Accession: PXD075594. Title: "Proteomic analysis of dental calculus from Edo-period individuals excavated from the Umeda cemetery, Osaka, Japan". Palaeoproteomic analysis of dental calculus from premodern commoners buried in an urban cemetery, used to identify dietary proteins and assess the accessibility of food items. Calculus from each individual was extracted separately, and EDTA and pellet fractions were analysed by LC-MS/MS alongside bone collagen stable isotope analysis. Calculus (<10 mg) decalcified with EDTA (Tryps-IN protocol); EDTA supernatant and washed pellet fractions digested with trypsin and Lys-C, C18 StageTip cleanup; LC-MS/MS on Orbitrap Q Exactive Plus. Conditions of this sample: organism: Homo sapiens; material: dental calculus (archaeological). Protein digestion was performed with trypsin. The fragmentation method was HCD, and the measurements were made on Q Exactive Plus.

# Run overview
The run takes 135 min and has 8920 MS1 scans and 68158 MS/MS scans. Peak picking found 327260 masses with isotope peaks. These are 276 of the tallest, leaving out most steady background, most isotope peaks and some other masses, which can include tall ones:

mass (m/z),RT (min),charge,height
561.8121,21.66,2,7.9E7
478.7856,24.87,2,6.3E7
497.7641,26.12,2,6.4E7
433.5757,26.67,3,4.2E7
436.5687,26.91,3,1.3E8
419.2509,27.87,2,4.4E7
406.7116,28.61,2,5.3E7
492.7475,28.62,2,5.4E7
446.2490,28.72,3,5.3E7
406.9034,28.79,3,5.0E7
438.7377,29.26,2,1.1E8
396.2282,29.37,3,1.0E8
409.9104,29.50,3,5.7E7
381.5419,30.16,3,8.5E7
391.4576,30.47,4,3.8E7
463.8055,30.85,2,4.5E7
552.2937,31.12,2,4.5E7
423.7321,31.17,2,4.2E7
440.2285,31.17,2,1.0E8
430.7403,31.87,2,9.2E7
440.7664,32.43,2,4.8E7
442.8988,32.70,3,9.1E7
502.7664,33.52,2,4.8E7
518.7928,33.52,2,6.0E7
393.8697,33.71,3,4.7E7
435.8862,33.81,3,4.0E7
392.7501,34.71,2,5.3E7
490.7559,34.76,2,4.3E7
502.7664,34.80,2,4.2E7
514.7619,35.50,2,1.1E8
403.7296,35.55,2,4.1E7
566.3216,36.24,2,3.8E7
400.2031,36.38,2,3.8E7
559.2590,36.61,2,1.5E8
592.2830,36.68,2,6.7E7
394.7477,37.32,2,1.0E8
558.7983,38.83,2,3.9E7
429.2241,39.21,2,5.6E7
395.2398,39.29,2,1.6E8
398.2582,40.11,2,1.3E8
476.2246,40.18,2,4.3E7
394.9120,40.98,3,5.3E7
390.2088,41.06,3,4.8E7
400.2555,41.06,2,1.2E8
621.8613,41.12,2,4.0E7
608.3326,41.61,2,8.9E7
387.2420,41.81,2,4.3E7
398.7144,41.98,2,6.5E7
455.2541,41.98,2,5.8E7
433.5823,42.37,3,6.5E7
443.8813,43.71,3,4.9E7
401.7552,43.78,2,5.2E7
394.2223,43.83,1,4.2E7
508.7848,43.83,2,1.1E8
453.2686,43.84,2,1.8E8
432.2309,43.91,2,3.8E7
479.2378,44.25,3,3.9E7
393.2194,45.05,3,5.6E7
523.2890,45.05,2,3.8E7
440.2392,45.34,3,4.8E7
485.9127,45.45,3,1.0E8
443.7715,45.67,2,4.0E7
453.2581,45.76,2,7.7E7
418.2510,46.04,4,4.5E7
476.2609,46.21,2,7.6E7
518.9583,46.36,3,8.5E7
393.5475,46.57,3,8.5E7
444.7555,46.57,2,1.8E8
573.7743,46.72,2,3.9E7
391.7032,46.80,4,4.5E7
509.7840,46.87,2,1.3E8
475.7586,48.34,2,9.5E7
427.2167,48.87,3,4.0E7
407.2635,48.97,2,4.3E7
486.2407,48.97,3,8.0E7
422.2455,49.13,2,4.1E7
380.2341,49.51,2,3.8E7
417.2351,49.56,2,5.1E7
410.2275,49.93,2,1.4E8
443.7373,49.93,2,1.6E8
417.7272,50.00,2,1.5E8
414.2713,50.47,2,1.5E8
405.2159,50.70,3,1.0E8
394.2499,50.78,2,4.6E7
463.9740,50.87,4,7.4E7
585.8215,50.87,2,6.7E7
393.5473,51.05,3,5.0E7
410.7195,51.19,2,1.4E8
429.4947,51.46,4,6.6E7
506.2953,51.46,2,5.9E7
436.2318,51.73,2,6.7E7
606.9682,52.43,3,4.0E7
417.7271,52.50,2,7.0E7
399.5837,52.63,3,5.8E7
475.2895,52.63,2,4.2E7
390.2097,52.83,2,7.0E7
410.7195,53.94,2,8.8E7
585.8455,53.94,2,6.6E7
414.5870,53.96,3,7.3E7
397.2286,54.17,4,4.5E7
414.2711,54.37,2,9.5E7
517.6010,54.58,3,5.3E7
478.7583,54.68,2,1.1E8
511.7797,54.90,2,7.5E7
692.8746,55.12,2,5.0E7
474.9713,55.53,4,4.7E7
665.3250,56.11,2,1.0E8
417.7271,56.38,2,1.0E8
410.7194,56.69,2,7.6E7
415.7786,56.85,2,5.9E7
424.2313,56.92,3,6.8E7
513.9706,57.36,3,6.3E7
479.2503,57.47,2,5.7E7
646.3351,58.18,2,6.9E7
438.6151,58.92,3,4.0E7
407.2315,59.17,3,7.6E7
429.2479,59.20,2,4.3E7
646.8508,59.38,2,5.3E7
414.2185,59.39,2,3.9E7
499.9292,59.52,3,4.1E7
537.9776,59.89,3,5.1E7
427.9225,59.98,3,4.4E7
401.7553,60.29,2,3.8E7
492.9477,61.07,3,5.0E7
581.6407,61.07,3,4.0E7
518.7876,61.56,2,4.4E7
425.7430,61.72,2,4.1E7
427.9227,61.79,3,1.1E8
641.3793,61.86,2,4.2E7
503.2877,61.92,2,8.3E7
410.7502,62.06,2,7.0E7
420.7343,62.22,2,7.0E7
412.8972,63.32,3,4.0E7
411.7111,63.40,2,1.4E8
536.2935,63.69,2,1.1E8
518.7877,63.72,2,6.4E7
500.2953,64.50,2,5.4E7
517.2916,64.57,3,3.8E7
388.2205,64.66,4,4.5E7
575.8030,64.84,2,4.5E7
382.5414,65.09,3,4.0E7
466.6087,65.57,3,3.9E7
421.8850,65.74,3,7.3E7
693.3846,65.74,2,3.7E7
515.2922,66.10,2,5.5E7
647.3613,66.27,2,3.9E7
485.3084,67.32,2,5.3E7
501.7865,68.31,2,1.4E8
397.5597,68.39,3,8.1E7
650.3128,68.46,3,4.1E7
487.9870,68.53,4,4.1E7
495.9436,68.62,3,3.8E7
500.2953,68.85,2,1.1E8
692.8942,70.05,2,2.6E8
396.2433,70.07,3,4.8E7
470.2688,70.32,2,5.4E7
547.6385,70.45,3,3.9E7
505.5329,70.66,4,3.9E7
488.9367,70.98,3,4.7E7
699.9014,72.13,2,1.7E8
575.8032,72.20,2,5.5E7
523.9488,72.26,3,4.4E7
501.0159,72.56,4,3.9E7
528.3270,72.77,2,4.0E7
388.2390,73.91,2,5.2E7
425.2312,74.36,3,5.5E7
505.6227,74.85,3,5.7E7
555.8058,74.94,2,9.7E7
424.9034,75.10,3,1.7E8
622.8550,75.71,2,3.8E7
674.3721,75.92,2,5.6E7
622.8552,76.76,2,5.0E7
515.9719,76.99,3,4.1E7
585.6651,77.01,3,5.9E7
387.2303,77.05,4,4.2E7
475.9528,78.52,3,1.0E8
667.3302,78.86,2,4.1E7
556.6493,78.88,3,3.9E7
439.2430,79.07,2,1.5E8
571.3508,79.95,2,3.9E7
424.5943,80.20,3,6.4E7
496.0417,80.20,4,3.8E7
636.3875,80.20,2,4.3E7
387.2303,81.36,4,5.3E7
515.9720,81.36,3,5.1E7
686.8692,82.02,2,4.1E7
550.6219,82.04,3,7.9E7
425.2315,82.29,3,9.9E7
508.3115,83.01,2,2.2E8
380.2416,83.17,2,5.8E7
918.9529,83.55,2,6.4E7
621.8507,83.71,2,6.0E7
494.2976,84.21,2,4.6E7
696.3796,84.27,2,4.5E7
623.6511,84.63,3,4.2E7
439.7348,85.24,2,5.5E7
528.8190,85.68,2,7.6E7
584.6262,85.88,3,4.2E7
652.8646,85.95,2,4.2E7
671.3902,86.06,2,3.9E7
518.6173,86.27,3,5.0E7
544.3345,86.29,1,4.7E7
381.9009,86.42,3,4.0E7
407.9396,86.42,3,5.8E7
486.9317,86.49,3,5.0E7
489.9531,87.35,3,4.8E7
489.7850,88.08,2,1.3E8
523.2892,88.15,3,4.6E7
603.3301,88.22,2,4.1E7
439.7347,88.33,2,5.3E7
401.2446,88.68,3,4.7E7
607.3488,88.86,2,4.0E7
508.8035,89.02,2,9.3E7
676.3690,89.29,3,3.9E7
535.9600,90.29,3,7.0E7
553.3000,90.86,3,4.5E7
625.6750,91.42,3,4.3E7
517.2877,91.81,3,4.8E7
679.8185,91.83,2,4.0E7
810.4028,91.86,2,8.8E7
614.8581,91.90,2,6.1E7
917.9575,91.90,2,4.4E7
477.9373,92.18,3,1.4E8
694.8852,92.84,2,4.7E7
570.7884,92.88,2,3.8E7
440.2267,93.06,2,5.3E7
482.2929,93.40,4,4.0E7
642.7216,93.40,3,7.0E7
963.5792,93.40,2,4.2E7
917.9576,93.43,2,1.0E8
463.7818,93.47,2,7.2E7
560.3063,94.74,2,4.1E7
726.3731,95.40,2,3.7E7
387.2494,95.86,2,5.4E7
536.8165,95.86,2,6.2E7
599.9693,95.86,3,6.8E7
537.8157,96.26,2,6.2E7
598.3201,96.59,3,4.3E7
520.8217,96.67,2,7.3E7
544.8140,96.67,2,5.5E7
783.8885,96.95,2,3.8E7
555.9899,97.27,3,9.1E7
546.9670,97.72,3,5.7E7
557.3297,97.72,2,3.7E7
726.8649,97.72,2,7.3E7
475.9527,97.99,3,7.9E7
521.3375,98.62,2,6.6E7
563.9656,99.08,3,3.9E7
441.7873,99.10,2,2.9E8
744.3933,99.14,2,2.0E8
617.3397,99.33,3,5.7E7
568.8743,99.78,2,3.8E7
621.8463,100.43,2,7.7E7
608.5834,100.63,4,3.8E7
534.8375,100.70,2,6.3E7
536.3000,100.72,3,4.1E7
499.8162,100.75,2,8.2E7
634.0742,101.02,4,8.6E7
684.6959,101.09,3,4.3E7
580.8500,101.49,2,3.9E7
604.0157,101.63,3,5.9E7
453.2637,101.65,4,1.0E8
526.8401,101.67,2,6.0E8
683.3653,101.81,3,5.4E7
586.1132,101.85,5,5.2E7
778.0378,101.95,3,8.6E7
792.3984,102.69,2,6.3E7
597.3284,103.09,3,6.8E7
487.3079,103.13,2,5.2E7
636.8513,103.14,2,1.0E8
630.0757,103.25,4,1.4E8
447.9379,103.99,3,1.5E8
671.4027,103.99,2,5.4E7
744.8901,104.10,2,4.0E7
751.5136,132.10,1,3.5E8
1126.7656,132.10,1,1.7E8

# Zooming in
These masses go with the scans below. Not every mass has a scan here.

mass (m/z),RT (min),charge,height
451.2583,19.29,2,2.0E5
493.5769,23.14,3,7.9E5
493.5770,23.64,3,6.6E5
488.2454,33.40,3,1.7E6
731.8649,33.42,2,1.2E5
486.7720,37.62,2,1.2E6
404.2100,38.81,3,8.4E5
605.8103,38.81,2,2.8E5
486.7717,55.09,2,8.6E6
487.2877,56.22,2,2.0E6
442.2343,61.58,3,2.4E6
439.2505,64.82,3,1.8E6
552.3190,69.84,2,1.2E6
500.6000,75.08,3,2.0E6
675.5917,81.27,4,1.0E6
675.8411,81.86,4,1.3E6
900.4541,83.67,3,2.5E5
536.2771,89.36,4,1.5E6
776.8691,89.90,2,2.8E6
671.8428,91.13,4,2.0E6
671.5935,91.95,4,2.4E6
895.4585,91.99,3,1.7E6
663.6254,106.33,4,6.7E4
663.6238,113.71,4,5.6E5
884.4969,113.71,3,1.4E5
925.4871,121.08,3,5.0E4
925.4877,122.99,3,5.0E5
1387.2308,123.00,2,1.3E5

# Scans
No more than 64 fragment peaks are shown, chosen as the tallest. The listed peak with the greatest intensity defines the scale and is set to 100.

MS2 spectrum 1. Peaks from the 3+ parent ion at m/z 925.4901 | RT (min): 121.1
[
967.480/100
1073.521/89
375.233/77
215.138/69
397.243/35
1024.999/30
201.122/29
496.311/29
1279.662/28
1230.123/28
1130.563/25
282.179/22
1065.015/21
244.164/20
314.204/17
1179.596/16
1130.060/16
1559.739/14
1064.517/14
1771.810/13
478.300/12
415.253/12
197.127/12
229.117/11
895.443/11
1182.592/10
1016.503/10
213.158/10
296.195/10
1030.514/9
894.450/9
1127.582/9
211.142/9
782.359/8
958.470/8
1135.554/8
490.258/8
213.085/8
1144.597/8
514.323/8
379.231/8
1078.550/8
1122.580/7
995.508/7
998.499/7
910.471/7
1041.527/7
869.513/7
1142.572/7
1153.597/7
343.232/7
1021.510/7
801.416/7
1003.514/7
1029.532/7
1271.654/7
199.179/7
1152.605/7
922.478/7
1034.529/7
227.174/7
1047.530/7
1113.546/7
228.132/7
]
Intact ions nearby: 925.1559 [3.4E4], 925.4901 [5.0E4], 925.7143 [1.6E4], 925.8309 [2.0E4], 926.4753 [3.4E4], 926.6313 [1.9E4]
Best hit: TIVTVIPDFGERYVSTVLYEDIRS at M+2
Match probability: 99%
Interpreted peaks: {"375.23": "y3", "490.26": "y4", "782.36": "y6", "895.44": "y7", "1182.59": "y10", "967.48": "y16^2", "1025.00": "y17^2", "1073.52": "y18^2", "1130.06": "y19^2", "1179.60": "y20^2", "1230.12": "y21^2", "1279.66": "y22^2", "215.14": "b2", "314.20": "b3", "415.25": "b4", "514.32": "b5", "958.47": "y16-18^2", "1064.52": "y18-18^2", "1065.02": "y18-17^2", "197.13": "b2-18", "296.20": "b3-18", "397.24": "b4-18", "496.31": "b5-18", "201.12": "internal VT", "211.14": "internal IP", "213.09": "internal PD", "213.16": "internal IV", "229.12": "internal DI", "1130.56": "y19^2 M+1"}

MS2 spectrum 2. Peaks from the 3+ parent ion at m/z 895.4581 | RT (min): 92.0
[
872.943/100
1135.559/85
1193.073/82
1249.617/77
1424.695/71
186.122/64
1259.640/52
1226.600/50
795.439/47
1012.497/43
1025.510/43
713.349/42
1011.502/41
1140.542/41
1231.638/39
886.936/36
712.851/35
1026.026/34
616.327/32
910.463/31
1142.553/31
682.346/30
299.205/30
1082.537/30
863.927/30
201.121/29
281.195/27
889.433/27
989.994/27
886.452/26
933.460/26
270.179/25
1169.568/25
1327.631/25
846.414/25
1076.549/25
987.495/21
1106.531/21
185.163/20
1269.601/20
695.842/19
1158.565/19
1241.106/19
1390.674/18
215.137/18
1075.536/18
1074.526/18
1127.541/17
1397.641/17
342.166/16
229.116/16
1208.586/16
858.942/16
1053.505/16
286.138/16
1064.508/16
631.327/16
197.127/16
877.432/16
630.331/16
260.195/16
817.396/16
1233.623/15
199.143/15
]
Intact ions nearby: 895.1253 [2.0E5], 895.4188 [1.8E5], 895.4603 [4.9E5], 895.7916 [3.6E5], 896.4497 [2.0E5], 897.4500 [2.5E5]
Best hit: GKLDGYAMRAPVPTGSATDLTFTASR at M+1
Match probability: 99%
Interpreted peaks: {"682.35": "y6", "795.44": "y7", "910.46": "y8", "1011.50": "y9", "1082.54": "y10", "1169.57": "y11", "1226.60": "y12", "1327.63": "y13", "1424.70": "y14", "712.85": "y14^2", "846.41": "y17^2", "989.99": "y19^2", "1025.51": "y20^2", "1135.56": "y22^2", "1193.07": "y23^2", "1249.62": "y24^2", "186.12": "b2", "299.21": "b3", "1259.64": "b12", "630.33": "b12^2", "1064.51": "y10-18", "1208.59": "y12-18", "1241.11": "y24-17^2", "281.20": "b3-18", "1142.55": "b11-18", "889.43": "p-17^3", "197.13": "internal PV", "201.12": "internal LD-28", "215.14": "internal LT", "229.12": "internal LD", "286.14": "internal LDG", "713.35": "y14^2 M+1", "1012.50": "y9 M+1"}

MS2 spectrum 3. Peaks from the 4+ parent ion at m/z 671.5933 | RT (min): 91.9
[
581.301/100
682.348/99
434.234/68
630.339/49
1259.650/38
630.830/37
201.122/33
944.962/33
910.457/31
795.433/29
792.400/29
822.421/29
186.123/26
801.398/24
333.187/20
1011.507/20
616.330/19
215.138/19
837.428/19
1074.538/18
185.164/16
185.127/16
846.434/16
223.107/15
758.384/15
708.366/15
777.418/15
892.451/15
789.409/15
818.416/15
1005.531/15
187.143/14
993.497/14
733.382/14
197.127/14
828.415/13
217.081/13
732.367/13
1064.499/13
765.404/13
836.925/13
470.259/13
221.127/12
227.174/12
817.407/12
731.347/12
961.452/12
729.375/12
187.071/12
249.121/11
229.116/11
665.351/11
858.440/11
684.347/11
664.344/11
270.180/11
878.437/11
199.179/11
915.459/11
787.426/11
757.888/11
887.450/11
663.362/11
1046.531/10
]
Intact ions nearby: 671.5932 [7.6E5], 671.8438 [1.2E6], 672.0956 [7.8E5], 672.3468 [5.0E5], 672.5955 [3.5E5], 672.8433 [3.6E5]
Best hit: GKLDGYAMRAPVPTGSATDLTFTASR
Match probability: 99%
Interpreted peaks: {"333.19": "y3", "434.23": "y4", "581.30": "y5", "682.35": "y6", "795.43": "y7", "910.46": "y8", "1011.51": "y9", "846.43": "y17^2", "186.12": "b2", "1259.65": "b12", "729.38": "b14^2", "757.89": "b15^2", "801.40": "b16^2", "836.93": "b17^2", "887.45": "b18^2", "944.96": "b19^2", "664.34": "y6-18", "777.42": "y7-18", "892.45": "y8-18", "993.50": "y9-18", "837.43": "y17-18^2", "792.40": "b16-18^2", "828.42": "b17-17^2", "878.44": "b18-18^2", "187.14": "internal LT-28", "197.13": "internal PV", "201.12": "internal LD-28", "215.14": "internal LT", "217.08": "internal TD", "221.13": "internal TF-28", "229.12": "internal LD", "249.12": "internal TF", "758.38": "b15^2 M+1"}

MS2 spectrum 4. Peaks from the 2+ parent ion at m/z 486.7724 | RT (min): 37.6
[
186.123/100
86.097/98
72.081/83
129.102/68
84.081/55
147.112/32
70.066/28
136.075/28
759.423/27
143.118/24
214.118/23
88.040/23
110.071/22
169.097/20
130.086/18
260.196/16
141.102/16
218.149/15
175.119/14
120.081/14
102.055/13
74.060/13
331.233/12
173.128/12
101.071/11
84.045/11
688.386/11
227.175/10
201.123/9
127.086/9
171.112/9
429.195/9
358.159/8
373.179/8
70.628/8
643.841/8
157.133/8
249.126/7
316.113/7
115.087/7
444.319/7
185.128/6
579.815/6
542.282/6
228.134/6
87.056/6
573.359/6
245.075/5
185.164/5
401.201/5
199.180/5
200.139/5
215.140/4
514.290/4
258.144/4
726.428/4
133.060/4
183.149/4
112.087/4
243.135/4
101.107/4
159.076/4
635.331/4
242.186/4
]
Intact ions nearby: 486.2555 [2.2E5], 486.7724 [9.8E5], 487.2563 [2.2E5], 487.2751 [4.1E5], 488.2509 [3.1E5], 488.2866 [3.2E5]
Best hit: NVADEIIAK
Match probability: 99%
Interpreted peaks: {"147.11": "y1", "218.15": "y2", "331.23": "y3", "444.32": "y4", "573.36": "y5", "688.39": "y6", "759.42": "y7", "214.12": "b2", "129.10": "y1-18", "130.09": "y1-17", "200.14": "y2-18", "201.12": "y2-17", "87.06": "a1", "186.12": "a2", "143.12": "internal VA-28", "157.13": "internal IA-28", "171.11": "internal VA", "185.13": "internal IA", "199.18": "internal II-28", "215.14": "internal EI-28", "227.18": "internal II", "243.14": "internal EI", "245.08": "internal DE", "316.11": "internal ADE", "358.16": "internal DEI", "429.20": "internal ADEI", "72.08": "immonium V", "84.05": "immonium E-18", "84.08": "immonium K-17", "86.10": "immonium L/I", "88.04": "immonium D", "101.11": "immonium K", "102.06": "immonium E"}

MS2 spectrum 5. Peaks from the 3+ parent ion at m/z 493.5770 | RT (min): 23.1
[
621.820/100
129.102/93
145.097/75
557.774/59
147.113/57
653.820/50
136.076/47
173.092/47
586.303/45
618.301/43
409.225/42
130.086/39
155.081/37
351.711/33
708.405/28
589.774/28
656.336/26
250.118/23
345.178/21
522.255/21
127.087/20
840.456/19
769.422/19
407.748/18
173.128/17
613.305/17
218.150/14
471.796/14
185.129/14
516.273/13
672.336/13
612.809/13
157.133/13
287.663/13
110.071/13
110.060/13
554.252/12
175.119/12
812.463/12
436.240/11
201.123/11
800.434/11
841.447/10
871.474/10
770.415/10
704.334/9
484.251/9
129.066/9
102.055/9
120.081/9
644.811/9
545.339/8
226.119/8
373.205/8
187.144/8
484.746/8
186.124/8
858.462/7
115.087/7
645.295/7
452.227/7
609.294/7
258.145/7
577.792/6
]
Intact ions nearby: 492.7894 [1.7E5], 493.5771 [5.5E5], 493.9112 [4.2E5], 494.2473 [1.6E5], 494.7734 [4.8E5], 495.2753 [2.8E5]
Best hit: ATAGM[Oxidation]VN[Deamidated]DRGWRK
Match probability: 98%
Interpreted peaks: {"147.11": "y1", "351.71": "y5^2", "409.23": "y6^2", "516.27": "y8^2", "618.30": "y10^2", "653.82": "y11^2", "173.09": "b2", "129.10": "y1-18", "130.09": "y1-17", "586.30": "y10-64^2", "609.29": "y10-18^2", "621.82": "y11-64^2", "644.81": "y11-18^2", "155.08": "b2-18", "226.12": "b3-18", "145.10": "a2"}

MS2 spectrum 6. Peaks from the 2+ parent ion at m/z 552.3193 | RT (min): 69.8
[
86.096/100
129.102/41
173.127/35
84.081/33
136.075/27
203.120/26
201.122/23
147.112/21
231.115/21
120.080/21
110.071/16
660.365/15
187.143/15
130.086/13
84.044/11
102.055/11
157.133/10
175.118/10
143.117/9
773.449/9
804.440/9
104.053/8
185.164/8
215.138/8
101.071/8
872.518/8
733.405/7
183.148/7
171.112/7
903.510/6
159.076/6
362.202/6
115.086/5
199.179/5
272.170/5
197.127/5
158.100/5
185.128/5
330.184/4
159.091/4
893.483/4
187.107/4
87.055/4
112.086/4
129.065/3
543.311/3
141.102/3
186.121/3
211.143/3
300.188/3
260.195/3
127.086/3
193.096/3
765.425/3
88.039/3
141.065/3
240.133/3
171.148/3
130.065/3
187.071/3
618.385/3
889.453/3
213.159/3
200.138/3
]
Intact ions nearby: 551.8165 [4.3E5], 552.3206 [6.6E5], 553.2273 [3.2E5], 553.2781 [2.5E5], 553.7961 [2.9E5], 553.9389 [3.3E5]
Best hit: MVVIGLQGGTK at M+1
Match probability: 99%
Interpreted peaks: {"147.11": "y1", "362.20": "y4", "660.37": "y7", "773.45": "y8", "872.52": "y9", "231.12": "b2", "330.18": "b3", "129.10": "y1-18", "130.09": "y1-17", "203.12": "a2", "84.04": "immonium Q-17", "84.08": "immonium K-17", "86.10": "immonium L/I", "101.07": "immonium Q", "104.05": "immonium M"}

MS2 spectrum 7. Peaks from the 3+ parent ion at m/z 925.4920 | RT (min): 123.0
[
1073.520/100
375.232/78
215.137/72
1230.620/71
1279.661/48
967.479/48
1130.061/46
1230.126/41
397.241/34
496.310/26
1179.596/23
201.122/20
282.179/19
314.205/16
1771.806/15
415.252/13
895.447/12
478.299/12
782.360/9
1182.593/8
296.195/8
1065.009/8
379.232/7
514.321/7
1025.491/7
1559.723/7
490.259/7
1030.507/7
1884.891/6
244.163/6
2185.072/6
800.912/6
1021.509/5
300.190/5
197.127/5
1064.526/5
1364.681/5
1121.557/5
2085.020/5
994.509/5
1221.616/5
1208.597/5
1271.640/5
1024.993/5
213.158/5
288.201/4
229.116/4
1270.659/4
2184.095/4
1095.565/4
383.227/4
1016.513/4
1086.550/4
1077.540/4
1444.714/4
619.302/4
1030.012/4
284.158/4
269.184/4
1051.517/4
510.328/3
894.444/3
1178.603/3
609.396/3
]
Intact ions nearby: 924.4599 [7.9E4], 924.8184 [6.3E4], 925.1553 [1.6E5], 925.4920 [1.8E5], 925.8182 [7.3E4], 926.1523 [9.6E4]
Best hit: TIVTVIPDFGERYVSTVLYEDIRS at M+2
Match probability: 99%
Interpreted peaks: {"375.23": "y3", "490.26": "y4", "619.30": "y5", "782.36": "y6", "895.45": "y7", "994.51": "y8", "1095.57": "y9", "1182.59": "y10", "1444.71": "y12", "800.91": "y13^2", "967.48": "y16^2", "1024.99": "y17^2", "1073.52": "y18^2", "1130.06": "y19^2", "1179.60": "y20^2", "1230.13": "y21^2", "1279.66": "y22^2", "215.14": "b2", "314.21": "b3", "415.25": "b4", "514.32": "b5", "1065.01": "y18-17^2", "1121.56": "y19-17^2", "1221.62": "y21-17^2", "197.13": "b2-18", "296.20": "b3-18", "397.24": "b4-18", "496.31": "b5-18", "609.40": "b6-18", "201.12": "internal VT", "213.16": "internal IV", "229.12": "internal DI", "282.18": "internal VTV-18", "300.19": "internal VTV", "1025.49": "y17^2 M+1", "1230.62": "y21^2 M+1"}

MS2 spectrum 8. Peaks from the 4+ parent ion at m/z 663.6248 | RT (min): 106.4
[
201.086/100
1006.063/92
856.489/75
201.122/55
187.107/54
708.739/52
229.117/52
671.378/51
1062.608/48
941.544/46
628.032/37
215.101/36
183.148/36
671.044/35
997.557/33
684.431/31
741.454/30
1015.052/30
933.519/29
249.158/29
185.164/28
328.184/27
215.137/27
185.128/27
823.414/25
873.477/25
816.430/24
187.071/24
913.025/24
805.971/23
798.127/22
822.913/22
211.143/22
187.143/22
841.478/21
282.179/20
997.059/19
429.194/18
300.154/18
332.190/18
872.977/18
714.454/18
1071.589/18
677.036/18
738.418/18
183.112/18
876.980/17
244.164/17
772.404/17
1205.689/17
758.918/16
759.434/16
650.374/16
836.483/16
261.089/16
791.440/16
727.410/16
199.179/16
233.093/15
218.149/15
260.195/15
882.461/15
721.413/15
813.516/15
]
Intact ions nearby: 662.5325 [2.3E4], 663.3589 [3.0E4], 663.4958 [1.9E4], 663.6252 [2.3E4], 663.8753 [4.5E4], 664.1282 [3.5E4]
Best hit: AEIDVLEGLTENPKRPFVVVLGGAK
Match probability: 99%
Interpreted peaks: {"218.15": "y2", "332.19": "y4", "684.43": "y13^2", "741.45": "y14^2", "805.97": "y15^2", "856.49": "y16^2", "913.03": "y17^2", "941.54": "y18^2", "628.03": "y18^3", "1006.06": "y19^2", "671.04": "y19^3", "1062.61": "y20^2", "708.74": "y20^3", "201.09": "b2", "429.19": "b4", "201.12": "y2-17", "997.06": "y19-18^2", "997.56": "y19-17^2", "187.07": "internal EG", "187.11": "internal DV-28", "187.14": "internal LT-28", "215.10": "internal DV", "215.14": "internal LT", "229.12": "internal ID", "300.15": "internal LEG", "328.18": "internal IDV", "671.38": "y19^3 M+1"}

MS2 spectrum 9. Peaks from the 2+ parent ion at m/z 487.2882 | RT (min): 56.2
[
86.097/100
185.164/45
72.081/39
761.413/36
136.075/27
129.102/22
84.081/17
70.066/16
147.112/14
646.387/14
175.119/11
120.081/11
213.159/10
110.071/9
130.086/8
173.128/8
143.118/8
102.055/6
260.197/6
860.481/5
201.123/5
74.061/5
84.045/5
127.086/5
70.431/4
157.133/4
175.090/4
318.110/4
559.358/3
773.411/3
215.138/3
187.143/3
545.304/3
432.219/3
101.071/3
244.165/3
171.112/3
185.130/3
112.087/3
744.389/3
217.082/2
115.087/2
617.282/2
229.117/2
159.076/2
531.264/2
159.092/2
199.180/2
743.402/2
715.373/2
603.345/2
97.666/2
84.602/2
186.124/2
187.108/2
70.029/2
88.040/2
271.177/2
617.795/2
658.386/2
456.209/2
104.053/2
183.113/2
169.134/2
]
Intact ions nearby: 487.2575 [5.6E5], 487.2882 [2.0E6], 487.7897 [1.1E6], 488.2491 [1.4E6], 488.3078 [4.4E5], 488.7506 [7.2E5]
Best hit: LVDSGTLIR
Match probability: 85%
Also possible: something else - 15%
Interpreted peaks: {"175.12": "y1", "559.36": "y5", "646.39": "y6", "761.41": "y7", "860.48": "y8", "213.16": "b2", "271.18": "y2-17", "743.40": "y7-18", "744.39": "y7-17", "185.16": "a2", "159.08": "internal GT", "187.14": "internal TL-28", "215.14": "internal TL", "72.08": "immonium V", "74.06": "immonium T", "86.10": "immonium L/I", "88.04": "immonium D", "112.09": "immonium R-17"}

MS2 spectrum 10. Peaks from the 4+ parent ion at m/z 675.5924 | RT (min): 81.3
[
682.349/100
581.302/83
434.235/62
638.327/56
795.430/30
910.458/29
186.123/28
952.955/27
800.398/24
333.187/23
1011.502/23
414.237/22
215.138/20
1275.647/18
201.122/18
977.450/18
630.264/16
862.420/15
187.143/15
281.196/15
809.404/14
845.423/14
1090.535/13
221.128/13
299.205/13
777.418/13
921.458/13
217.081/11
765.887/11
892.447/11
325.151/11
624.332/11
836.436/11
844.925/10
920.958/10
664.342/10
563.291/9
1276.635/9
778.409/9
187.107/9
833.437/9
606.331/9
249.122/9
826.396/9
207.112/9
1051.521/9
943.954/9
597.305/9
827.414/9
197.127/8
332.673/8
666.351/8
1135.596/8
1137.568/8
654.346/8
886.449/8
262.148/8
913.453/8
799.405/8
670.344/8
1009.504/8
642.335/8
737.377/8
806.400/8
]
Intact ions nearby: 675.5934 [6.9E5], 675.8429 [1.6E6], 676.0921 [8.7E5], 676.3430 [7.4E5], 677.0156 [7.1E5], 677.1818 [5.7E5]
Relative to scan 3, the neutral mass is about 16.00 Da heavier. The peaks in common include that scan's b2, y3, y4, y5, y6, y7, y8 and y9. Shifted by that mass, divided by the ion's charge: scan 3's b12 to 1275.65, b14^2 to 737.38, b15^2 to 765.89, b16^2 to 809.40, b17^2 to 844.93.
Best hit: GKLDGYAM[Oxidation]RAPVPTGSATDLTFTASR
Match probability: 99%
Interpreted peaks: {"262.15": "y2", "333.19": "y3", "434.24": "y4", "581.30": "y5", "682.35": "y6", "795.43": "y7", "910.46": "y8", "1011.50": "y9", "186.12": "b2", "299.21": "b3", "414.24": "b4", "1275.65": "b12", "638.33": "b12^2", "737.38": "b14^2", "765.89": "b15^2", "809.40": "b16^2", "844.93": "b17^2", "597.31": "b18^3", "952.96": "b19^2", "1009.50": "b20^2", "563.29": "y5-18", "664.34": "y6-18", "332.67": "y6-18^2", "777.42": "y7-18", "778.41": "y7-17", "892.45": "y8-18", "281.20": "b3-18", "800.40": "b16-18^2", "886.45": "b18-18^2", "943.95": "b19-18^2", "1051.52": "b21-17^2", "187.14": "internal LT-28", "197.13": "internal PV", "215.14": "internal LT", "217.08": "internal TD", "221.13": "internal TF-28", "249.12": "internal TF", "845.42": "b17^2 M+1"}

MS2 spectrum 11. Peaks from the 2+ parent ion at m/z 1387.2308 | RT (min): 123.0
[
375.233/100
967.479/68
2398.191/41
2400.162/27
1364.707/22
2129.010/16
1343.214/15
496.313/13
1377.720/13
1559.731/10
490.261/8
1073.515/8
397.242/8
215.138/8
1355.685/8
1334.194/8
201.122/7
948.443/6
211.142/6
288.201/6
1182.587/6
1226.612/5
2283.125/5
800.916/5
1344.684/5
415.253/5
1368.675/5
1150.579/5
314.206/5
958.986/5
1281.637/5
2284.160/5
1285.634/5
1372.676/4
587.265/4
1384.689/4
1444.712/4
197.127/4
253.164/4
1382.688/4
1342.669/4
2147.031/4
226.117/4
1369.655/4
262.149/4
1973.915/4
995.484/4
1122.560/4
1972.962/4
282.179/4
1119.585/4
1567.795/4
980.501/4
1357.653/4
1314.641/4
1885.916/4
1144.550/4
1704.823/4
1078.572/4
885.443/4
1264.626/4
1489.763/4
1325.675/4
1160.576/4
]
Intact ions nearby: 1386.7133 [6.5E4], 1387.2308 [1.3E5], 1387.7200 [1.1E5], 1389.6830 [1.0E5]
Best hit: TIVTVIPDFGERYVSTVLYEDIRS at M+1
Match probability: 99%
Interpreted peaks: {"262.15": "y2", "375.23": "y3", "490.26": "y4", "1182.59": "y10", "1444.71": "y12", "800.92": "y13^2", "967.48": "y16^2", "1073.52": "y18^2", "215.14": "b2", "314.21": "b3", "415.25": "b4", "2398.19": "b21", "1334.19": "b23^2", "1264.63": "y11-17", "2129.01": "y18-17", "197.13": "b2-18", "397.24": "b4-18", "496.31": "b5-18", "1325.68": "b23-17^2", "1377.72": "p-18^2", "201.12": "internal VT", "211.14": "internal IP"}

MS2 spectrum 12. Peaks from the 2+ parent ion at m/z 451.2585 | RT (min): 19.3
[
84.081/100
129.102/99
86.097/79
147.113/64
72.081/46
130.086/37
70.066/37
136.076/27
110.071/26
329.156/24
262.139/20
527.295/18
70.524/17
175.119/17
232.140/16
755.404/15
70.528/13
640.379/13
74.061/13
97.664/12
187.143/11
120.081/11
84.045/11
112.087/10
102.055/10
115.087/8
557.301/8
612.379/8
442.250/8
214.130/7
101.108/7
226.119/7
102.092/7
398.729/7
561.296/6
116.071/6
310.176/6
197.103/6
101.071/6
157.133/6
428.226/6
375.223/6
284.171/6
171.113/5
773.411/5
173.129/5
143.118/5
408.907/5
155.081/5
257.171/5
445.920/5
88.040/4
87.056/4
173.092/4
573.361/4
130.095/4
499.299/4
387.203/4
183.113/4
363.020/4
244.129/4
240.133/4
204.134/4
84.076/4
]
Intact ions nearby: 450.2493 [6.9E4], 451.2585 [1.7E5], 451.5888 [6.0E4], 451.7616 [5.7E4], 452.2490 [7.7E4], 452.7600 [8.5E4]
Best hit: GRN[Deamidated]VVLDK
Match probability: 99%
Interpreted peaks: {"147.11": "y1", "262.14": "y2", "375.22": "y3", "573.36": "y5", "214.13": "b2", "329.16": "b3", "428.23": "b4", "527.30": "b5", "640.38": "b6", "755.40": "b7", "129.10": "y1-18", "130.09": "y1-17", "244.13": "y2-18", "197.10": "b2-17", "499.30": "a5", "612.38": "a6", "442.25": "p-18^2", "72.08": "immonium V", "84.08": "immonium K-17", "86.10": "immonium L/I", "88.04": "immonium D", "101.11": "immonium K", "112.09": "immonium R-17"}

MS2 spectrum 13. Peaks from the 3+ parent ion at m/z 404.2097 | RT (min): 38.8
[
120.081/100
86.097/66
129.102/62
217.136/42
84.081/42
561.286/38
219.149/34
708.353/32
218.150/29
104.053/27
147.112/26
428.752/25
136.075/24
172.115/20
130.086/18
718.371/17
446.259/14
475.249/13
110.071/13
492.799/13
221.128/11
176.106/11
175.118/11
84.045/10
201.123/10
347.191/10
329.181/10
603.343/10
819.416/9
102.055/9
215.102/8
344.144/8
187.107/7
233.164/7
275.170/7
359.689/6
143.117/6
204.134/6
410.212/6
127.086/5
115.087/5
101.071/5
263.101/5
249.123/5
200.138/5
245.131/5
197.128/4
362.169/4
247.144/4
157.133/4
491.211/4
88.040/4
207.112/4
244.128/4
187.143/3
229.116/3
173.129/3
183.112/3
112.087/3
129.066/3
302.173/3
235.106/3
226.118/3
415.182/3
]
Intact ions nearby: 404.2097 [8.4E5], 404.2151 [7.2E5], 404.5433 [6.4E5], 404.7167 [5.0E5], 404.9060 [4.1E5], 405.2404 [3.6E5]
Best hit: MIFTDKAEAGK
Match probability: 99%
Interpreted peaks: {"147.11": "y1", "204.13": "y2", "275.17": "y3", "475.25": "y5", "603.34": "y6", "302.17": "y6^2", "718.37": "y7", "359.69": "y7^2", "819.42": "y8", "410.21": "y8^2", "245.13": "b2", "129.10": "y1-18", "130.09": "y1-17", "187.11": "y2-17", "217.14": "a2", "101.07": "internal AG-28", "129.07": "internal AG", "200.14": "internal KA", "221.13": "internal FT-28", "244.13": "internal DK", "249.12": "internal FT", "329.18": "internal KAE", "84.05": "immonium E-18", "84.08": "immonium K-17", "86.10": "immonium L/I", "88.04": "immonium D", "102.06": "immonium E", "104.05": "immonium M", "120.08": "immonium F"}

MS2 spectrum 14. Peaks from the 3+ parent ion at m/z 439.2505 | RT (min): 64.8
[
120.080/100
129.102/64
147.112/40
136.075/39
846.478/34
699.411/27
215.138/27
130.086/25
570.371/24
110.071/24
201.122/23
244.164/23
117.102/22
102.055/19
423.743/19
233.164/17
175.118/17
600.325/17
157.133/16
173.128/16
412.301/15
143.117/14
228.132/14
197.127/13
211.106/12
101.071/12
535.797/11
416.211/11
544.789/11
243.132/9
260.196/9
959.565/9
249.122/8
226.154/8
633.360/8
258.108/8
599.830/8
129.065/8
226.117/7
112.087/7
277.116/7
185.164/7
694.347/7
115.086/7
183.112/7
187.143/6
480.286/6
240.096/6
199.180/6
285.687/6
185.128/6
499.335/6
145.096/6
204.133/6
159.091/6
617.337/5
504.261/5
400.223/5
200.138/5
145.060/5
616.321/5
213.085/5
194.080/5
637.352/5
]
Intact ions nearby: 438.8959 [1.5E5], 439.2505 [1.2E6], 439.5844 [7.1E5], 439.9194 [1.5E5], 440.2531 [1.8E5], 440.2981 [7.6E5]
Best hit: VQELFEARVPK
Match probability: 99%
Interpreted peaks: {"147.11": "y1", "244.16": "y2", "499.34": "y4", "570.37": "y5", "285.69": "y5^2", "699.41": "y6", "846.48": "y7", "423.74": "y7^2", "959.57": "y8", "480.29": "y8^2", "228.13": "b2", "617.34": "b5", "129.10": "y1-18", "130.09": "y1-17", "226.15": "y2-18", "535.80": "y9-18^2", "599.83": "y10-18^2", "600.33": "y10-17^2", "211.11": "b2-17", "200.14": "a2", "197.13": "internal VP", "215.14": "internal EL-28", "240.10": "internal QE-18", "243.13": "internal EL", "249.12": "internal FE-28", "258.11": "internal QE", "277.12": "internal FE", "101.07": "immonium Q", "102.06": "immonium E", "112.09": "immonium R-17", "120.08": "immonium F"}

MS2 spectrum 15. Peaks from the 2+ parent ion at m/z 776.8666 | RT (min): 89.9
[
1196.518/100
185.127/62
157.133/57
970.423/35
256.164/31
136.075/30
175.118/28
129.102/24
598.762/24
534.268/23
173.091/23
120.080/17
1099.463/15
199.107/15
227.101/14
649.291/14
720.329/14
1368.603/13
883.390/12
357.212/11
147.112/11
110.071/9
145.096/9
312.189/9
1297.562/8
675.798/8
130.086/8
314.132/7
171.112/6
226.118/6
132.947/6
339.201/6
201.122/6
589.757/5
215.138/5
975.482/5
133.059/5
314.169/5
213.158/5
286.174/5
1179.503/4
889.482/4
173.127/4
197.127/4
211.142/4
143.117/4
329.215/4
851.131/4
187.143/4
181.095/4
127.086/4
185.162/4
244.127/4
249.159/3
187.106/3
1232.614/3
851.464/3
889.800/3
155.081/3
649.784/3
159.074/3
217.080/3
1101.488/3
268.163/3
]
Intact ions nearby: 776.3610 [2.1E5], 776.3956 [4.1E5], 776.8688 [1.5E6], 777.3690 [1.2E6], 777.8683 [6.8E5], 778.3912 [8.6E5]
Best hit: AIATPESYADMLDR
Match probability: 50%
Also possible: AIATPESYADMIDR - 50%
Interpreted peaks, assuming the first: {"175.12": "y1", "534.27": "y4", "649.29": "y5", "720.33": "y6", "883.39": "y7", "970.42": "y8", "1099.46": "y9", "1196.52": "y10", "598.76": "y10^2", "1297.56": "y11", "1368.60": "y12", "185.13": "b2", "256.16": "b3", "357.21": "b4", "589.76": "y10-18^2", "675.80": "y12-18^2", "339.20": "b4-18", "157.13": "a2", "329.22": "a4", "145.10": "internal AT-28", "155.08": "internal AT-18", "171.11": "internal TP-28", "173.09": "internal AT", "181.10": "internal TP-18", "199.11": "internal TP", "217.08": "internal ES", "227.10": "internal PE", "268.16": "internal IAT-18", "286.17": "internal IAT", "314.13": "internal PES", "136.08": "immonium Y"}

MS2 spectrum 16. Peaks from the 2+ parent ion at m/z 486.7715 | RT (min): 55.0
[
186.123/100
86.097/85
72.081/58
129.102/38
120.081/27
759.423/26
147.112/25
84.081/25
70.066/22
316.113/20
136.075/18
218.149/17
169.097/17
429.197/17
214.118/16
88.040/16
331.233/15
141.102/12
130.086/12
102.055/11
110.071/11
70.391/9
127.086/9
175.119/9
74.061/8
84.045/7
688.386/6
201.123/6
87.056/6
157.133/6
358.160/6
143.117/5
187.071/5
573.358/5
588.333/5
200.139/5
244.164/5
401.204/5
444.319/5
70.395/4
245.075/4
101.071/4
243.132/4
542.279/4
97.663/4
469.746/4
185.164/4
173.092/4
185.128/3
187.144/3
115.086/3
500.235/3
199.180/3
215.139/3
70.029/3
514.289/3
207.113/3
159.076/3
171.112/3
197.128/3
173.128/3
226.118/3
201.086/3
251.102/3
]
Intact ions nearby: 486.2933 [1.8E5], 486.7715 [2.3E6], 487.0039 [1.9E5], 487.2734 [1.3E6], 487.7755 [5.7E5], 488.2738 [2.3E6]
Same precursor as scan 4, but 17 min later. Recurring here: scan 4's b2, y1, y2, y3, y4, y5, y6 and y7.
Best hit: NVADEIIAK
Match probability: 99%
Interpreted peaks: {"147.11": "y1", "218.15": "y2", "331.23": "y3", "444.32": "y4", "573.36": "y5", "688.39": "y6", "759.42": "y7", "214.12": "b2", "129.10": "y1-18", "130.09": "y1-17", "200.14": "y2-18", "201.12": "y2-17", "87.06": "a1", "186.12": "a2", "143.12": "internal VA-28", "157.13": "internal IA-28", "159.08": "internal AD-28", "171.11": "internal VA", "185.13": "internal IA", "187.07": "internal AD", "215.14": "internal EI-28", "243.13": "internal EI", "245.08": "internal DE", "316.11": "internal ADE", "358.16": "internal DEI", "429.20": "internal ADEI", "72.08": "immonium V", "84.05": "immonium E-18", "84.08": "immonium K-17", "86.10": "immonium L/I", "88.04": "immonium D", "102.06": "immonium E"}

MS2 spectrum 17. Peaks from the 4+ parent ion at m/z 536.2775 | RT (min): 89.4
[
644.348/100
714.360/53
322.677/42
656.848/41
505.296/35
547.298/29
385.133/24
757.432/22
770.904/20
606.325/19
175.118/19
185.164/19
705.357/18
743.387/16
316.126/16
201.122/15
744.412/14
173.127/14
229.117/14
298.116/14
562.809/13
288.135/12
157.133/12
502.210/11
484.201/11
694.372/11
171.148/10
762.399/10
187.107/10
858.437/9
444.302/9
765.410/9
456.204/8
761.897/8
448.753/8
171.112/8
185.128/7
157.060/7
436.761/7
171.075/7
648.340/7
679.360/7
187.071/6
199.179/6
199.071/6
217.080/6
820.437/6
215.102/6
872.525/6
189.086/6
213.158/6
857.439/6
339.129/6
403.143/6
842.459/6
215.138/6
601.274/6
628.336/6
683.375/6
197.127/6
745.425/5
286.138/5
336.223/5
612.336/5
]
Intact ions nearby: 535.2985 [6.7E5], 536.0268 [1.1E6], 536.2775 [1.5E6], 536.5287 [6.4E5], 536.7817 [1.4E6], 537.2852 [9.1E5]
Best hit: ESADVVIDTSDLSIHDLRR at M+1
Match probability: 99%
Interpreted peaks: {"175.12": "y1", "444.30": "y3", "448.75": "y7^2", "505.30": "y8^2", "562.81": "y9^2", "606.33": "y10^2", "656.85": "y11^2", "770.90": "y13^2", "820.44": "y14^2", "547.30": "y14^3", "217.08": "b2", "403.14": "b4", "502.21": "b5", "601.27": "b6", "714.36": "b7", "679.36": "y5-17", "648.34": "y11-17^2", "705.36": "y12-18^2", "761.90": "y13-18^2", "199.07": "b2-18", "385.13": "b4-18", "484.20": "b5-18", "189.09": "a2", "173.13": "internal LS-28", "185.16": "internal VI-28", "187.07": "internal AD", "187.11": "internal DV-28", "201.12": "internal LS", "213.16": "internal VI", "215.10": "internal DV", "229.12": "internal ID", "286.14": "internal ADV", "762.40": "y13-18^2 M+1"}

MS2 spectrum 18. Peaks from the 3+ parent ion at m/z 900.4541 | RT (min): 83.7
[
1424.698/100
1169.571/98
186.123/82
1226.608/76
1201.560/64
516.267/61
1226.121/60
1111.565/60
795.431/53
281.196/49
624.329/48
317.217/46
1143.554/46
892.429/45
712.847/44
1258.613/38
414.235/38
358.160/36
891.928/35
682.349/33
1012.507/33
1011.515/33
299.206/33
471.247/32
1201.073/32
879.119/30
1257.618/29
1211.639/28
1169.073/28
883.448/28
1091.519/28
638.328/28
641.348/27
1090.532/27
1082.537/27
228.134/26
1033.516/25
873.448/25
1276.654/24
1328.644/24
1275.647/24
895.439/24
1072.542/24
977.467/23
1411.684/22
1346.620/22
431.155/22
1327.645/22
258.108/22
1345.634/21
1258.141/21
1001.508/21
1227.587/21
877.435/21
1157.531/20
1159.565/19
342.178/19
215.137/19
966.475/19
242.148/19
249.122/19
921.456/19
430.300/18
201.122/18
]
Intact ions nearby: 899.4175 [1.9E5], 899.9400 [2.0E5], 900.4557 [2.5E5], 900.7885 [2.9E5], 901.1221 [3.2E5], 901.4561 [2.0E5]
The same neutral mass as scan 10, at another charge, but 2 min later. Recurring here: that scan's b2, b3, b4, b12, b12^2, y6, y7 and y9.
Best hit: GKLDGYAM[Oxidation]RAPVPTGSATDLTFTASR
Match probability: 99%
Interpreted peaks: {"682.35": "y6", "795.43": "y7", "1011.52": "y9", "1082.54": "y10", "1169.57": "y11", "1226.61": "y12", "1327.65": "y13", "1424.70": "y14", "712.85": "y14^2", "1033.52": "y20^2", "1143.55": "y22^2", "1201.07": "y23^2", "1257.62": "y24^2", "186.12": "b2", "299.21": "b3", "414.24": "b4", "471.25": "b5", "1275.65": "b12", "638.33": "b12^2", "895.44": "b18^2", "1111.57": "y22-64^2", "1169.07": "y23-64^2", "281.20": "b3-18", "1159.57": "b11-17", "1258.61": "b12-17", "879.12": "p-64^3", "215.14": "internal LT", "249.12": "internal TF", "1276.65": "b12 M+1", "1328.64": "y13 M+1"}

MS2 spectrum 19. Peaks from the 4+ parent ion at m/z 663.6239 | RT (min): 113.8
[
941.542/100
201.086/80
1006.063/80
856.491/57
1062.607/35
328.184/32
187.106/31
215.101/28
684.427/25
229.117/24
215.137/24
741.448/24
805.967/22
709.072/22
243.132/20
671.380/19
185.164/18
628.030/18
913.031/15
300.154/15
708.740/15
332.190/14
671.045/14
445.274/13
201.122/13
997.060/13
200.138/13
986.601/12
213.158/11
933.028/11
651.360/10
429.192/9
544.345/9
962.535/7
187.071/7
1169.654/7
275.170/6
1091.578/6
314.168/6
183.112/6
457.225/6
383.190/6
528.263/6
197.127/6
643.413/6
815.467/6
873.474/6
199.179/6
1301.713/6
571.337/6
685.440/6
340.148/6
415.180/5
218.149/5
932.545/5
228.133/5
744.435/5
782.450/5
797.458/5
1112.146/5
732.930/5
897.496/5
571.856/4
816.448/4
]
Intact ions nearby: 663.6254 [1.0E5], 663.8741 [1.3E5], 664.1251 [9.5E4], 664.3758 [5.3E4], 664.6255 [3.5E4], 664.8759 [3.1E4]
Same precursor as scan 8, but 7 min later. The peaks in common include that scan's y16^2, y17^2, y18^2, y18^3, y19^2, y19^3, y20^2 and y20^3.
Best hit: AEIDVLEGLTENPKRPFVVVLGGAK
Match probability: 99%
Interpreted peaks: {"218.15": "y2", "275.17": "y3", "332.19": "y4", "445.27": "y5", "544.35": "y6", "643.41": "y7", "986.60": "y10", "571.86": "y11^2", "684.43": "y13^2", "741.45": "y14^2", "805.97": "y15^2", "856.49": "y16^2", "913.03": "y17^2", "941.54": "y18^2", "628.03": "y18^3", "1006.06": "y19^2", "671.05": "y19^3", "1062.61": "y20^2", "708.74": "y20^3", "1112.15": "y21^2", "1169.65": "y22^2", "201.09": "b2", "314.17": "b3", "429.19": "b4", "528.26": "b5", "200.14": "y2-18", "201.12": "y2-17", "732.93": "y14-17^2", "797.46": "y15-17^2", "932.55": "y18-18^2", "933.03": "y18-17^2", "997.06": "y19-18^2", "185.16": "internal VL-28", "187.07": "internal EG", "187.11": "internal DV-28", "197.13": "internal LT-18", "213.16": "internal VL", "215.10": "internal DV", "215.14": "internal LT", "229.12": "internal ID", "243.13": "internal EI", "300.15": "internal LEG", "328.18": "internal IDV", "457.23": "internal EIDV", "671.38": "y19^3 M+1", "709.07": "y20^3 M+1"}
Further peaks fit a co-eluting peptide: NLVERGLVAEGVNPLEFAAEQLRK/4 at m/z 663.87, with b2 228.13, y6 744.44, b7 782.45, y7 815.47, y8 962.54, y9 1091.58, y11 1301.71

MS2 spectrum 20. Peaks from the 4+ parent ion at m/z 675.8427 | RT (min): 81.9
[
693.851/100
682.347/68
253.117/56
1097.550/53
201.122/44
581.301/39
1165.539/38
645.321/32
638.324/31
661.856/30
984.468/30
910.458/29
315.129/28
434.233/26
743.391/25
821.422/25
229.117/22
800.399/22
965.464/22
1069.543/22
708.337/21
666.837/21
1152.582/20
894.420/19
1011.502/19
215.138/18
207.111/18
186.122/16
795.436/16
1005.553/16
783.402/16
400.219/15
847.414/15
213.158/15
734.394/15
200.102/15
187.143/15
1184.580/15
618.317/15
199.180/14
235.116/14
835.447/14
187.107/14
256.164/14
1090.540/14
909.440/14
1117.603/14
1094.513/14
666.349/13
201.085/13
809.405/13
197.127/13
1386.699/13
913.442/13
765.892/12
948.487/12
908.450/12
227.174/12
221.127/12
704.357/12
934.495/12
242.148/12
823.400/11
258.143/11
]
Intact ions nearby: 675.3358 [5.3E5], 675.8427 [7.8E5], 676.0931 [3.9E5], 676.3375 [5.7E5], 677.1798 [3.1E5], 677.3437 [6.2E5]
Best hit: GKLDGYAM[Oxidation]RAPVPTGSATDLTFTASR at M+1
Match probability: 80%
Also possible: GKLDGYAMRAP[Oxidation]VPTGSATDLTFTASR at M+1 - 10%
Interpreted peaks, assuming the first: {"434.23": "y4", "581.30": "y5", "682.35": "y6", "795.44": "y7", "910.46": "y8", "1011.50": "y9", "186.12": "b2", "638.32": "b12^2", "765.89": "b15^2", "809.41": "b16^2", "800.40": "b16-18^2"}

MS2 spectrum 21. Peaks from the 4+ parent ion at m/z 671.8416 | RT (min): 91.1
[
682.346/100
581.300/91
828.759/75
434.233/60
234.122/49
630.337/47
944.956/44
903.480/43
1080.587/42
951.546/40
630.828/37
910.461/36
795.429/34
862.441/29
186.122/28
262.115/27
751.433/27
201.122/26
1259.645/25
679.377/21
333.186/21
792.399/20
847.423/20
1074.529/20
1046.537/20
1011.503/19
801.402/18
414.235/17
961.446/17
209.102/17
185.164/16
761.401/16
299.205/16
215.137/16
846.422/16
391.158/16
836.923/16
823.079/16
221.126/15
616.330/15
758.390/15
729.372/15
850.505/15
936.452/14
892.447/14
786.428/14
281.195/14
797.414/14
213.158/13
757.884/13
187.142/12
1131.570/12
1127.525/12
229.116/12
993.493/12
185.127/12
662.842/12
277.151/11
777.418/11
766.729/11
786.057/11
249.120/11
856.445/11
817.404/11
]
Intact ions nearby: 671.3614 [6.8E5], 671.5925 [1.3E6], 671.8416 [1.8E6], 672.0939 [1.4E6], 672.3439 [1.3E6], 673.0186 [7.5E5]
Best hit: GKLDGYAMRAPVPTGSATDLTFTASR at M+1
Match probability: 99%
Interpreted peaks: {"333.19": "y3", "434.23": "y4", "581.30": "y5", "682.35": "y6", "795.43": "y7", "910.46": "y8", "1011.50": "y9", "846.42": "y17^2", "186.12": "b2", "299.21": "b3", "414.24": "b4", "1259.65": "b12", "729.37": "b14^2", "757.88": "b15^2", "801.40": "b16^2", "836.92": "b17^2", "944.96": "b19^2", "777.42": "y7-18", "892.45": "y8-18", "993.49": "y9-18", "281.20": "b3-18", "792.40": "b16-18^2", "936.45": "b19-17^2", "187.14": "internal LT-28", "201.12": "internal LD-28", "215.14": "internal LT", "221.13": "internal TF-28", "229.12": "internal LD", "249.12": "internal TF", "758.39": "b15^2 M+1"}

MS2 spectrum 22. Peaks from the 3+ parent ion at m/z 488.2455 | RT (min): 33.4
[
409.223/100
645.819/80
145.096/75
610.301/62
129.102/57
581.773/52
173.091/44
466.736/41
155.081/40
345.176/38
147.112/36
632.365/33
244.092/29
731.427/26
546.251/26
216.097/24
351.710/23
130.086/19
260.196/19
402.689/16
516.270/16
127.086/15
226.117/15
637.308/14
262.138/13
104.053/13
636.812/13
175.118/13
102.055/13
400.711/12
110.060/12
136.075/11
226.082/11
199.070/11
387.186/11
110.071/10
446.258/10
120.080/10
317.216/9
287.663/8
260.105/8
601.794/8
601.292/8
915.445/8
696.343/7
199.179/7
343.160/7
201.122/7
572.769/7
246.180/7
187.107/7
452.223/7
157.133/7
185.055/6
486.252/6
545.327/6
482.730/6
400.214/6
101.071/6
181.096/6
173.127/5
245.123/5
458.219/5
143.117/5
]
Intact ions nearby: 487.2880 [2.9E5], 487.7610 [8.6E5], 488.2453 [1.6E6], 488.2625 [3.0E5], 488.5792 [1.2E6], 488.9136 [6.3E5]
Relative to scan 5, the neutral mass is about 15.99 Da lighter. Shared peaks include scan 5's b2, y1, y5^2, y6^2 and y8^2. Shifted by that mass, divided by the ion's charge: scan 5's y10^2 to 610.30, y11^2 to 645.82.
Best hit: ATAGMVN[Deamidated]DRGWRK
Match probability: 99%
Interpreted peaks: {"147.11": "y1", "351.71": "y5^2", "409.22": "y6^2", "466.74": "y7^2", "516.27": "y8^2", "610.30": "y10^2", "645.82": "y11^2", "696.34": "y12^2", "173.09": "b2", "129.10": "y1-18", "130.09": "y1-17", "400.21": "y6-18^2", "400.71": "y6-17^2", "915.45": "y7-17", "458.22": "y7-17^2", "601.29": "y10-18^2", "636.81": "y11-18^2", "637.31": "y11-17^2", "155.08": "b2-18", "226.12": "b3-18", "145.10": "a2", "260.11": "internal AGM", "104.05": "immonium M", "601.79": "y10-18^2 M+1"}

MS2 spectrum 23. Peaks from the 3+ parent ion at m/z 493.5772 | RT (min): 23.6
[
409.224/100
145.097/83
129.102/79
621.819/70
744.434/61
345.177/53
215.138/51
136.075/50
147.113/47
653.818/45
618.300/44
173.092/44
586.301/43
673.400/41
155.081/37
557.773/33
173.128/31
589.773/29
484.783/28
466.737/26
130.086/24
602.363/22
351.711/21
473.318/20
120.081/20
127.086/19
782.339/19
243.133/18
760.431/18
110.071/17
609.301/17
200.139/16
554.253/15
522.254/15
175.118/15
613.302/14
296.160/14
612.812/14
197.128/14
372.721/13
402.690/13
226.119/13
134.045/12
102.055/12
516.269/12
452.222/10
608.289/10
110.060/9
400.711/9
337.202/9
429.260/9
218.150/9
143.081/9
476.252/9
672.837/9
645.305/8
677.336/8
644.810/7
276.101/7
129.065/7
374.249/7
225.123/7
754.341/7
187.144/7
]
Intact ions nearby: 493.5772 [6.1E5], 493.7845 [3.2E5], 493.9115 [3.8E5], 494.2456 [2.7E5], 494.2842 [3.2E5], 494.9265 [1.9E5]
The same precursor as scan 5. Shared peaks include that scan's b2, y1, y5^2, y6^2, y8^2, y10^2 and y11^2.
Best hit: ATAGM[Oxidation]VN[Deamidated]DRGWRK
Match probability: 99%
Interpreted peaks: {"147.11": "y1", "351.71": "y5^2", "409.22": "y6^2", "466.74": "y7^2", "516.27": "y8^2", "618.30": "y10^2", "653.82": "y11^2", "173.09": "b2", "129.10": "y1-18", "130.09": "y1-17", "400.71": "y6-17^2", "586.30": "y10-64^2", "621.82": "y11-64^2", "644.81": "y11-18^2", "645.31": "y11-17^2", "155.08": "b2-18", "226.12": "b3-18", "145.10": "a2", "276.10": "internal AGM[Oxidation]"}

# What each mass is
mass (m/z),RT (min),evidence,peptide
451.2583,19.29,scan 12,GRN[Deamidated]VVLDK
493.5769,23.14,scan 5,ATAGM[Oxidation]VN[Deamidated]DRGWRK
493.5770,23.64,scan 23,ATAGM[Oxidation]VN[Deamidated]DRGWRK
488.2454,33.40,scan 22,ATAGMVN[Deamidated]DRGWRK
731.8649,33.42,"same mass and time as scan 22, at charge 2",ATAGMVN[Deamidated]DRGWRK
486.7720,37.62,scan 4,NVADEIIAK
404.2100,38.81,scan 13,MIFTDKAEAGK
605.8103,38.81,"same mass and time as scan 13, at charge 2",MIFTDKAEAGK
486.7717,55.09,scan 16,NVADEIIAK
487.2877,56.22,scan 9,LVDSGTLIR
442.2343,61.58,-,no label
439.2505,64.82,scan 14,VQELFEARVPK
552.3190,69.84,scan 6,MVVIGLQGGTK at M+1
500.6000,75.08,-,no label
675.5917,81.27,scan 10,GKLDGYAM[Oxidation]RAPVPTGSATDLTFTASR
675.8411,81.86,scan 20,GKLDGYAM[Oxidation]RAPVPTGSATDLTFTASR at M+1 (site uncertain)
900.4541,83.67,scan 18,GKLDGYAM[Oxidation]RAPVPTGSATDLTFTASR
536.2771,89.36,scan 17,ESADVVIDTSDLSIHDLRR at M+1
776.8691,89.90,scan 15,AIATPESYADMLDR (I or L uncertain)
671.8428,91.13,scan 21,GKLDGYAMRAPVPTGSATDLTFTASR at M+1
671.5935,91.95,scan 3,GKLDGYAMRAPVPTGSATDLTFTASR
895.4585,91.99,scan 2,GKLDGYAMRAPVPTGSATDLTFTASR at M+1
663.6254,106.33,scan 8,AEIDVLEGLTENPKRPFVVVLGGAK
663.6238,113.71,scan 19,AEIDVLEGLTENPKRPFVVVLGGAK
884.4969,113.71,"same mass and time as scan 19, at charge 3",AEIDVLEGLTENPKRPFVVVLGGAK
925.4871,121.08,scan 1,TIVTVIPDFGERYVSTVLYEDIRS at M+2
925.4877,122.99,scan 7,TIVTVIPDFGERYVSTVLYEDIRS at M+2
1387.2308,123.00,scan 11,TIVTVIPDFGERYVSTVLYEDIRS at M+1